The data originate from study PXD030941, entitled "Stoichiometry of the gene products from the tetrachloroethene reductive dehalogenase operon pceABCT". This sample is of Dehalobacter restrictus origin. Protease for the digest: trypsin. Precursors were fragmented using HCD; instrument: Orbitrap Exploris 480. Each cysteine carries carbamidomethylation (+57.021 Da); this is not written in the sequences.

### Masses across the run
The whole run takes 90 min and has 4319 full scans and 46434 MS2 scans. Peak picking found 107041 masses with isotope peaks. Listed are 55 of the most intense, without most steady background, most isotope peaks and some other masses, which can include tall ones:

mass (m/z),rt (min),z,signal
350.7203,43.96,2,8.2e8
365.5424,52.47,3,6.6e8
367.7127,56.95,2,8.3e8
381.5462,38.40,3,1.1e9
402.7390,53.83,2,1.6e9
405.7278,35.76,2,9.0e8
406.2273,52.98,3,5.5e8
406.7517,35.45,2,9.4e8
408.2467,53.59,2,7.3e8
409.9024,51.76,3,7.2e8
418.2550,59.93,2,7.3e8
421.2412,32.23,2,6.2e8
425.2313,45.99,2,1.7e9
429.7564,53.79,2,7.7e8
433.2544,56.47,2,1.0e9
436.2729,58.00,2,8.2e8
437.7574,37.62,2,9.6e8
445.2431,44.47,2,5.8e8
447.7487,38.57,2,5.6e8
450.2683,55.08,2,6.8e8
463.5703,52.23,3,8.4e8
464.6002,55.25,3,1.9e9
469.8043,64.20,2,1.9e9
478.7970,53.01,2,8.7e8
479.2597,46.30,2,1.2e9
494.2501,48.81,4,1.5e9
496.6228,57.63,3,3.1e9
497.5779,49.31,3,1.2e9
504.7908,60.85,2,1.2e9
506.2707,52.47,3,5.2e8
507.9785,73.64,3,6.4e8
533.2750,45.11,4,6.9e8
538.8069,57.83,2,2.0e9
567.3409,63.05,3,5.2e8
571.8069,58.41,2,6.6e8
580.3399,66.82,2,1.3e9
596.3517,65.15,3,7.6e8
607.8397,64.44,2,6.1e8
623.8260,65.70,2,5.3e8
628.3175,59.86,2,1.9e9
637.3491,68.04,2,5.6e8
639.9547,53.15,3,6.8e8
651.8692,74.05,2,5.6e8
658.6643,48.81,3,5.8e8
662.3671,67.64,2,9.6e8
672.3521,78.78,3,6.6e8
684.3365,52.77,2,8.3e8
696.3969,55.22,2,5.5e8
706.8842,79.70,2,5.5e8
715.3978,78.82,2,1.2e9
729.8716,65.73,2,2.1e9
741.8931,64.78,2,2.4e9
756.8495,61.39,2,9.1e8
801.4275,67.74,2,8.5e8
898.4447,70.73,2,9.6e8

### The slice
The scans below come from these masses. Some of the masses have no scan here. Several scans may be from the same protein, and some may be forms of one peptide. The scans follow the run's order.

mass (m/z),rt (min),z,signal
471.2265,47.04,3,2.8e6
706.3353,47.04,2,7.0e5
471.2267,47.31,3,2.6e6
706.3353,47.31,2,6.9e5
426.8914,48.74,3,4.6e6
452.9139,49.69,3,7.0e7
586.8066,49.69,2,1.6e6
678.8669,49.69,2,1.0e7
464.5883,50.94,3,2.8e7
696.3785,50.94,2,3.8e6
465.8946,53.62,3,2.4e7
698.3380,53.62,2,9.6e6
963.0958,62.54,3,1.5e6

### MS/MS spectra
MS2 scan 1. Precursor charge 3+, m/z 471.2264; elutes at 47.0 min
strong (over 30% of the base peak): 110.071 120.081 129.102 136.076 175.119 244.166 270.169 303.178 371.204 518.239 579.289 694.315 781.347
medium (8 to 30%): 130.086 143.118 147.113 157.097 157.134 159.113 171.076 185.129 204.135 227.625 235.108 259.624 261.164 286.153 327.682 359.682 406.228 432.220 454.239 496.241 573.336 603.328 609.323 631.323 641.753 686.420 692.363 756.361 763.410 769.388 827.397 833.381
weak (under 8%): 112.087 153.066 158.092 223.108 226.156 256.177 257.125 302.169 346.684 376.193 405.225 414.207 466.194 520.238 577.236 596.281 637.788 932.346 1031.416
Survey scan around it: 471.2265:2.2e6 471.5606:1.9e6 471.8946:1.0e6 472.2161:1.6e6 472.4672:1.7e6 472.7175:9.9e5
Plausible peptides:
* RVDM[+15.9949]ISDFEQR (prob. 99%)
From: Ribose-5-phosphate isomerase B (rpiB, A0A857DLZ3)
Annotated peaks: y1 175.12; y2 303.18; y3 432.22; y4 579.29; y5 694.32; y6 781.35; b2 256.18; b3 371.20; b4 518.24; b4²⁺ 259.62; b5 631.32; b6²⁺ 359.68; b7 833.38; y1-NH3 158.09; y2-NH3 286.15; y3-H2O 414.21; b2-NH3²⁺ 120.08; b4-CH4SO 454.24; b7-CH4SO 769.39; a5 603.33; imm(R-NH3) 112.09

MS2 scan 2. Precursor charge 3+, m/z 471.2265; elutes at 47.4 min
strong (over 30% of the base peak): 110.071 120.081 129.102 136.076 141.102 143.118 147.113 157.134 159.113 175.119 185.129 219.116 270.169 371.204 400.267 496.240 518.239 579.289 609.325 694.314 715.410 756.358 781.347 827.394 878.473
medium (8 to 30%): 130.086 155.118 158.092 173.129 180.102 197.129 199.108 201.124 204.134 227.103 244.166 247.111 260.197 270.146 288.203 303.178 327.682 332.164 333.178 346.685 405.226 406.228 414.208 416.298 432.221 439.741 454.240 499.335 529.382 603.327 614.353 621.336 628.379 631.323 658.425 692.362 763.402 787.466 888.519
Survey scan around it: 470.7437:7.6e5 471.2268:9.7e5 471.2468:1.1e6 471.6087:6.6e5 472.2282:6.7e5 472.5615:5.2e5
The same precursor as scan 1 and at about the same time. Recurring here: that scan's b4, b5, y1, y2, y3, y4, y5 and y6.
Plausible peptides:
* RVDM[+15.9949]ISDFEQR (prob. 99%)
From: Ribose-5-phosphate isomerase B (rpiB, A0A857DLZ3)
Annotated peaks: y1 175.12; y2 303.18; y3 432.22; y4 579.29; y5 694.31; y6 781.35; b3 371.20; b4 518.24; b5 631.32; y1-NH3 158.09; y3-H2O 414.21; b2-NH3²⁺ 120.08; b4-CH4SO 454.24; a5 603.33
Another precursor seems to contribute: M[+15.9949]VSSIYSEVPKR, charge 3, m/z 471.25; its peaks: b2 247.11; y3 400.27; y4 499.34; y5 628.38; y6 715.41; y7 878.47

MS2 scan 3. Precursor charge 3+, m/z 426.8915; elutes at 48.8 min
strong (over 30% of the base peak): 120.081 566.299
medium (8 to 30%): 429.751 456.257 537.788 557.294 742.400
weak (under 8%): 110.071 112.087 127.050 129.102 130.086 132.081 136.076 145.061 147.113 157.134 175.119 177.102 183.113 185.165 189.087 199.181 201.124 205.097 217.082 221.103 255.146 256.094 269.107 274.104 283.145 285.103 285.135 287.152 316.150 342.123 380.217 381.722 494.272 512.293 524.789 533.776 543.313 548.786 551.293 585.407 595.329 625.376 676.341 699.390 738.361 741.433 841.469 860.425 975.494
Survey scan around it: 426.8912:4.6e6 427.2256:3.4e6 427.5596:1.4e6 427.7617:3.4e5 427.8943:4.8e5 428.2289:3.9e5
Plausible peptides:
* FGSEVFRPSPR (prob. 99%)
From: NADH-quinone oxidoreductase subunit B (nuoB, A0A857DHA6)
Annotated peaks: y1 175.12; y4 456.26; y6²⁺ 380.22; y7²⁺ 429.75; y8²⁺ 494.27; y9²⁺ 537.79; y10²⁺ 566.30; b2 205.10; y2-NH3 255.15; y5-NH3 595.33; y6-NH3 742.40; y7-NH3 841.47; y10-H2O²⁺ 557.29; a2 177.10; internal-GS-H2O 127.05; internal-GS 145.06; internal-SE-CO 189.09; internal-SE 217.08; internal-GSE-H2O 256.09; internal-GSE 274.10; internal-SEV 316.15; imm(R-NH3) 112.09; imm(F) 120.08

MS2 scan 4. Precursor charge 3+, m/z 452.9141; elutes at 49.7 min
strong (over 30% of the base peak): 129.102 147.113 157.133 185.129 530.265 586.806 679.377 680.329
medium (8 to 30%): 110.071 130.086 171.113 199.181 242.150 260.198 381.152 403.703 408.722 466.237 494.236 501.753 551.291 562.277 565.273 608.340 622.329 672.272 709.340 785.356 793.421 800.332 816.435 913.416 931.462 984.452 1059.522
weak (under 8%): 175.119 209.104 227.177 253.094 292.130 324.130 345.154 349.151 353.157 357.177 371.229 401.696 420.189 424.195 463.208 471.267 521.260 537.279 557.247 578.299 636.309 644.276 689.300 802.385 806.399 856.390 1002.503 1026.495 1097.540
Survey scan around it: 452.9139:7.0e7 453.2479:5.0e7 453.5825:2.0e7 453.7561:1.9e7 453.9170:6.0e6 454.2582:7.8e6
Plausible peptides:
* IALGADHAGYQLK (prob. 99%)
From: Ribose-5-phosphate isomerase B (rpiB, A0A857DLZ3)
Annotated peaks: y1 147.11; y2 260.20; y5 608.34; y6 679.38; y7 816.44; y7²⁺ 408.72; y8 931.46; y8²⁺ 466.24; y9 1002.50; y9²⁺ 501.75; y10 1059.52; y10²⁺ 530.27; y11²⁺ 586.81; y12²⁺ 622.33; b2 185.13; b11 1097.54; y1-H2O 129.10; y1-NH3 130.09; y3-NH3 371.23; y10-H2O²⁺ 521.26; y11-NH3²⁺ 578.30; a2 157.13; internal-LG 171.11; internal-HA 209.10; internal-QL 242.15; internal-DH 253.09; internal-YQ 292.13; internal-ADH 324.13; internal-GYQ 349.15; internal-LGAD 357.18; internal-GADH 381.15; internal-AGYQ 420.19; imm(H) 110.07
Another precursor seems to contribute: VPFVCGAR, charge 2, m/z 453.24; its peaks: y1 175.12; y4 463.21; y5 562.28; y6 709.34; y7 806.40

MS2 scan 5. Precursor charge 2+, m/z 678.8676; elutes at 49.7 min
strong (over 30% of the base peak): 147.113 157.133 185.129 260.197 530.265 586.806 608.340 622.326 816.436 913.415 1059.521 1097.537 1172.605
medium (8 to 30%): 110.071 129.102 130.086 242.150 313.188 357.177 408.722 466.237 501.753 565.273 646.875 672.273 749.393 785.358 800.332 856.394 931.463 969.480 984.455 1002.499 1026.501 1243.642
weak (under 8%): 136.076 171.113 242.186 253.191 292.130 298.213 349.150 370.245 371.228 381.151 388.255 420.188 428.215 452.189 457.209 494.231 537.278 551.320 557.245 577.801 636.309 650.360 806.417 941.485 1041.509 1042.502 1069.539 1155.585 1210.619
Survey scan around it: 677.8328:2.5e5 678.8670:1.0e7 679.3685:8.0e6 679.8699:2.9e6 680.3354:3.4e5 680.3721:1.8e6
The same neutral mass as scan 4, at another charge and at about the same time. Recurring here: that scan's y8, y8²⁺, y9, y9²⁺, y10, y10²⁺, y11²⁺ and y12²⁺.
Plausible peptides:
* IALGADHAGYQLK (prob. 99%)
From: Ribose-5-phosphate isomerase B (rpiB, A0A857DLZ3)
Annotated peaks: y1 147.11; y2 260.20; y3 388.26; y4 551.32; y5 608.34; y7 816.44; y7²⁺ 408.72; y8 931.46; y8²⁺ 466.24; y9 1002.50; y9²⁺ 501.75; y10 1059.52; y10²⁺ 530.27; y11 1172.61; y11²⁺ 586.81; y12 1243.64; y12²⁺ 622.33; b2 185.13; b3 298.21; b8 749.39; b9 806.42; b10 969.48; b11 1097.54; b12 1210.62; y1-H2O 129.10; y1-NH3 130.09; y2-H2O 242.19; y3-H2O 370.25; y3-NH3 371.23; y10-H2O 1041.51; y10-NH3 1042.50; y11-NH3 1155.59; y11-H2O²⁺ 577.80; a2 157.13; a10 941.49; a11 1069.54; internal-LG 171.11; internal-QL 242.15; internal-YQ 292.13; internal-ALGA 313.19; internal-GYQ 349.15; internal-LGAD 357.18; internal-GADH 381.15; internal-AGYQ 420.19; imm(H) 110.07; imm(Y) 136.08

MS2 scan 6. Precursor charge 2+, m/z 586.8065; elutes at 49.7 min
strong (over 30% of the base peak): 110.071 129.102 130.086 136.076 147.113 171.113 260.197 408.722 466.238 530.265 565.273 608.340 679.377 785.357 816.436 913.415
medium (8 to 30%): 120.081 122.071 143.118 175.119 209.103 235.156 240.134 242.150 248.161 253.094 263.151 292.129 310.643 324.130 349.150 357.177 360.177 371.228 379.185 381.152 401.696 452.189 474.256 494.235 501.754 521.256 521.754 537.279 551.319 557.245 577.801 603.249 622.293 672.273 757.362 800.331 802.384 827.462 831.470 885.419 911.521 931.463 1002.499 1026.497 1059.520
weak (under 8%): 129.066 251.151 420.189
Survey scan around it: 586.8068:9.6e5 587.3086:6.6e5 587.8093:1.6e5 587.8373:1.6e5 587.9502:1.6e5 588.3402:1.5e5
Relative to scan 4, this peptide measures about 184.12 Da lighter. The two peak together, so the shorter may have broken off the longer in the ion source. Recurring here: that scan's y7, y7²⁺, y8, y8²⁺, y9, y9²⁺, y10 and y10²⁺. Shifted by that mass: that scan's b11 to 913.42 (b9 here).
Plausible peptides:
* LGADHAGYQLK (prob. 99%)
From: Ribose-5-phosphate isomerase B (rpiB, A0A857DLZ3)
Annotated peaks: y1 147.11; y2 260.20; y4 551.32; y5 608.34; y6 679.38; y7 816.44; y7²⁺ 408.72; y8 931.46; y8²⁺ 466.24; y9 1002.50; y9²⁺ 501.75; y10 1059.52; y10²⁺ 530.27; b2 171.11; b3 242.15; b4 357.18; b5 494.24; b6 565.27; b7 622.29; b8 785.36; b9 913.42; b10 1026.50; y1-H2O 129.10; y1-NH3 130.09; y3-NH3 371.23; y10-H2O²⁺ 521.26; y10-NH3²⁺ 521.75; a2 143.12; a6 537.28; a8 757.36; a9 885.42; parent-H2O²⁺ 577.80; internal-GA 129.07; internal-HA 209.10; internal-DH 253.09; internal-YQ 292.13; internal-ADH 324.13; internal-GYQ 349.15; internal-GADH 381.15; internal-AGYQ 420.19; imm(H) 110.07; imm(Y) 136.08

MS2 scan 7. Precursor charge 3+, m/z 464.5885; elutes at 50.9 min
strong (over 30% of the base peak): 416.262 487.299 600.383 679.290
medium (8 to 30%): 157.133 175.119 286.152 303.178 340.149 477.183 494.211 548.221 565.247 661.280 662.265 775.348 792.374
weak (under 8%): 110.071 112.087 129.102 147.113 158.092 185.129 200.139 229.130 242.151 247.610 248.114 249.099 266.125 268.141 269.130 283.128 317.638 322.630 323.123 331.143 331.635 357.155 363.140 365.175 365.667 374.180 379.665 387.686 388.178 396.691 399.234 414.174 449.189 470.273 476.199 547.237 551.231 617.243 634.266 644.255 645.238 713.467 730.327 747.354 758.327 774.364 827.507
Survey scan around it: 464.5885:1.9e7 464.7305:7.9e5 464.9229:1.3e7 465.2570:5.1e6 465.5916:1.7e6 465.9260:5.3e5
Plausible peptides:
* QHNNANILALGAR (prob. 99%)
From: Ribose-5-phosphate isomerase B (rpiB, A0A857DLZ3)
Annotated peaks: y1 175.12; y3 303.18; y4 416.26; y5 487.30; y6 600.38; y7 713.47; y8 827.51; b2 266.13; b4 494.21; b4²⁺ 247.61; b5 565.25; b5²⁺ 283.13; b6 679.29; b6²⁺ 340.15; b7 792.37; b7²⁺ 396.69; y1-NH3 158.09; y2-NH3 229.13; y3-NH3 286.15; y4-NH3 399.23; y5-NH3 470.27; b2-H2O 248.11; b2-NH3 249.10; b3-NH3 363.14; b4-H2O 476.20; b4-NH3 477.18; b5-H2O 547.24; b5-NH3 548.22; b6-H2O 661.28; b6-NH3 662.27; b6-H2O²⁺ 331.14; b6-NH3²⁺ 331.64; b7-H2O 774.36; b7-NH3 775.35; b7-H2O²⁺ 387.69; b7-NH3²⁺ 388.18; internal-LA-CO 157.13; internal-LA 185.13; internal-ALG 242.15; internal-NNAN 414.17; imm(H) 110.07; imm(R-NH3) 112.09

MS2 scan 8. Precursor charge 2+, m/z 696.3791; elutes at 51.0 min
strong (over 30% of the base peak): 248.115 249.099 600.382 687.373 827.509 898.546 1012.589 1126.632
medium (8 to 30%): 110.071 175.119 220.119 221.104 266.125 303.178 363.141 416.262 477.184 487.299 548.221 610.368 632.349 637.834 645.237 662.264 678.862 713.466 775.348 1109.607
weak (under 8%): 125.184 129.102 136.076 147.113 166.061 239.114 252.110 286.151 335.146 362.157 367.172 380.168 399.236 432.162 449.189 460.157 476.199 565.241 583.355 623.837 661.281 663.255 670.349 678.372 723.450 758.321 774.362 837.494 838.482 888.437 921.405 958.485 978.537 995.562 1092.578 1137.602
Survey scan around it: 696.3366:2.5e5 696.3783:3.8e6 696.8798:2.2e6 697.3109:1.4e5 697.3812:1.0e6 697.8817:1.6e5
Same neutral mass as scan 7, at another charge and at about the same time. Recurring here: that scan's b2, y1, y3, y4, y5, y6, y7 and y8.
Plausible peptides:
* QHNNANILALGAR (prob. 99%)
From: Ribose-5-phosphate isomerase B (rpiB, A0A857DLZ3)
Annotated peaks: y1 175.12; y3 303.18; y4 416.26; y5 487.30; y6 600.38; y7 713.47; y8 827.51; y9 898.55; y10 1012.59; y11 1126.63; y12²⁺ 632.35; b2 266.13; b3 380.17; y3-NH3 286.15; y4-NH3 399.24; y6-NH3 583.36; y10-NH3 995.56; y11-NH3 1109.61; y12-NH3²⁺ 623.84; b2-H2O 248.12; b2-NH3 249.10; b3-H2O 362.16; b3-NH3 363.14; b4-H2O 476.20; b4-NH3 477.18; b5-NH3 548.22; b6-H2O 661.28; b6-NH3 662.26; b7-H2O 774.36; b7-NH3 775.35; b8-NH3 888.44; b9-H2O 958.49; parent-H2O²⁺ 687.37; internal-HN 252.11; imm(H) 110.07

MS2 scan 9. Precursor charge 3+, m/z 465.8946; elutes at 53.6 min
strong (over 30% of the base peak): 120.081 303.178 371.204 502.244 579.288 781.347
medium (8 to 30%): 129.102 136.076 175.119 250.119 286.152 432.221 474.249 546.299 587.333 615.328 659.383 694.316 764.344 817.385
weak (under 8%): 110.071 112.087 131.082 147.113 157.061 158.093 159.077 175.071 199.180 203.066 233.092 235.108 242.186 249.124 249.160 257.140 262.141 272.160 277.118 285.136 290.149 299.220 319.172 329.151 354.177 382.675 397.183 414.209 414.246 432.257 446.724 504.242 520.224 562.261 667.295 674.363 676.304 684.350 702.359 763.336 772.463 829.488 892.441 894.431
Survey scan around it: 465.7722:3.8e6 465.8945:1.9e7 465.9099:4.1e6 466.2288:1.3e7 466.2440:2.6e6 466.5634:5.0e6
Compared with scan 1, this peptide measures about 16.00 Da lighter. The peaks in common include scan 1's b3, y1, y2, y3, y4, y5 and y6. Moved by the same mass: that scan's b4 to 502.24, b5 to 615.33, b7 to 817.39.
Plausible peptides:
* RVDMISDFEQR (prob. 99%)
From: Ribose-5-phosphate isomerase B (rpiB, A0A857DLZ3)
Annotated peaks: y1 175.12; y2 303.18; y3 432.22; y4 579.29; y4²⁺ 290.15; y5 694.32; y6 781.35; y7 894.43; b3 371.20; b4 502.24; b5 615.33; b6 702.36; b7 817.39; y1-NH3 158.09; y2-NH3 286.15; y3-H2O 414.21; y4-NH3 562.26; y5-H2O 676.30; y6-H2O 763.34; b2-NH3²⁺ 120.08; b3-NH3 354.18; b6-H2O 684.35; a4 474.25; a5 587.33; a6 674.36; internal-SD-CO 175.07; internal-SD 203.07; internal-FE-CO 249.12; internal-FE 277.12; imm(R-NH3) 112.09
Another precursor seems to contribute: TGIINLSGR, charge 2, m/z 465.77; its peaks: b2 159.08; b3 272.16; y3 319.17; y4 432.26; y5 546.30; y6 659.38; y7 772.46; y8 829.49

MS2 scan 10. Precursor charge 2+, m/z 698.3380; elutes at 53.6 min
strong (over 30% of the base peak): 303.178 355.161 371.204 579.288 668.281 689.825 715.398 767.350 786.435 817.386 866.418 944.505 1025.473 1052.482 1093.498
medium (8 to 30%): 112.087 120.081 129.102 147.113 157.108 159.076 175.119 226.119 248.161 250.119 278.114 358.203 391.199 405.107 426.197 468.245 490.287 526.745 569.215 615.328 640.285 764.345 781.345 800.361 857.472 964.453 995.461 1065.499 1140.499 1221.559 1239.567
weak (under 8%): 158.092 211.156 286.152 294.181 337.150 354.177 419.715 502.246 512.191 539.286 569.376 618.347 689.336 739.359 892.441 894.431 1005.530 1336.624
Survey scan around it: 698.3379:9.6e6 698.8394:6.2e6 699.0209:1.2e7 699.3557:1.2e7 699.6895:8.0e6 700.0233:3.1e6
Same neutral mass as scan 9, at another charge and at about the same time. Shared peaks include that scan's b4, b5, b7, y1, y2, y4, y6 and y7.
Plausible peptides:
* RVDMISDFEQR (prob. 99%)
From: Ribose-5-phosphate isomerase B (rpiB, A0A857DLZ3)
Annotated peaks: y1 175.12; y2 303.18; y4 579.29; y6 781.35; y7 894.43; y8 1025.47; y9 1140.50; y10 1239.57; b3 371.20; b4 502.25; b5 615.33; b7 817.39; b8 964.45; b9 1093.50; b10 1221.56; y1-H2O 157.11; y1-NH3 158.09; y2-NH3 286.15; b3-NH3 354.18; b7-NH3 800.36; a9 1065.50; parent-H2O²⁺ 689.34; parent-NH3²⁺ 689.83; imm(R-NH3) 112.09; imm(F) 120.08

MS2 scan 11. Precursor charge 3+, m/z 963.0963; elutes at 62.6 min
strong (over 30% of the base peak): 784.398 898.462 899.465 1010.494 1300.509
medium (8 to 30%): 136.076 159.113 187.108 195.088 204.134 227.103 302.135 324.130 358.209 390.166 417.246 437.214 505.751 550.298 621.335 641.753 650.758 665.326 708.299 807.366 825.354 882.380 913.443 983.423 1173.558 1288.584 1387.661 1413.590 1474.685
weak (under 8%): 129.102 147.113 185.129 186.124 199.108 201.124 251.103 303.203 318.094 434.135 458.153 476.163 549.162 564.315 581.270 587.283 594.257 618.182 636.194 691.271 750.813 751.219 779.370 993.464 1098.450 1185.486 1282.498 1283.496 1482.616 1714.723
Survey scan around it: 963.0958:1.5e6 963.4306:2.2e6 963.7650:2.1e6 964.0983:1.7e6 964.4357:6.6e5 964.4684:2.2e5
Plausible peptides:
* GHEILDCGTDSDISVDYPEYGFNVGK (prob. 99%)
From: Ribose-5-phosphate isomerase B (rpiB, A0A857DLZ3)
Annotated peaks: y1 147.11; y2 204.13; y3 303.20; y4 417.25; y5 564.32; y6 621.34; y7 784.40; y8 913.44; y9 1010.49; y9²⁺ 505.75; y10 1173.56; y10²⁺ 587.28; y11 1288.58; y12 1387.66; y13 1474.69; b2 195.09; b3 324.13; b4 437.21; b5 550.30; b6 665.33; b7 825.35; b8 882.38; b9 983.42; b10 1098.45; b11 1185.49; b12 1300.51; b12²⁺ 650.76; b13 1413.59; b14²⁺ 750.81; b16 1714.72; y1-H2O 129.10; y2-H2O 186.12; y2-NH3 187.11; y9-NH3 993.46; b12-H2O 1282.50; b12-H2O²⁺ 641.75; b14-H2O 1482.62; internal-PE-CO 199.11; internal-IS 201.12; internal-PE 227.10; internal-SVD 302.14; internal-DSD 318.09; internal-YPE 390.17; internal-DCGT 434.14; internal-PEYGF 594.26; internal-PEYGFN 708.30; imm(Y) 136.08; b12-H2O+i 1283.50

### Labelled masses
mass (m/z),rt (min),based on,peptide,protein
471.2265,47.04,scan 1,RVDM[+15.9949]ISDFEQR,rpiB
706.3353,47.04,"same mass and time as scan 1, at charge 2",RVDM[+15.9949]ISDFEQR,rpiB
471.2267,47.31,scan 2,RVDM[+15.9949]ISDFEQR,rpiB
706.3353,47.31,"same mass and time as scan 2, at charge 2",RVDM[+15.9949]ISDFEQR,rpiB
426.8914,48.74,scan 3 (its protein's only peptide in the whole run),FGSEVFRPSPR,nuoB (rests on one peptide)
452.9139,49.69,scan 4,IALGADHAGYQLK,rpiB
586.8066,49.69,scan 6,LGADHAGYQLK,rpiB
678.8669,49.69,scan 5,IALGADHAGYQLK,rpiB
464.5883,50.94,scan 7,QHNNANILALGAR,rpiB
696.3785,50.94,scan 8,QHNNANILALGAR,rpiB
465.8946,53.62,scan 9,RVDMISDFEQR,rpiB
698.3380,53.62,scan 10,RVDMISDFEQR,rpiB
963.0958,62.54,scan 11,GHEILDCGTDSDISVDYPEYGFNVGK,rpiB

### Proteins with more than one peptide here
- Scans 1, 2, 4, 5, 6, 7, 8, 9, 10 and 11: 5 peptides of Ribose-5-phosphate isomerase B (rpiB, A0A857DLZ3). These scans cover residues 3-15, 26-51, 97-109 and 136-146 of its 147 residues.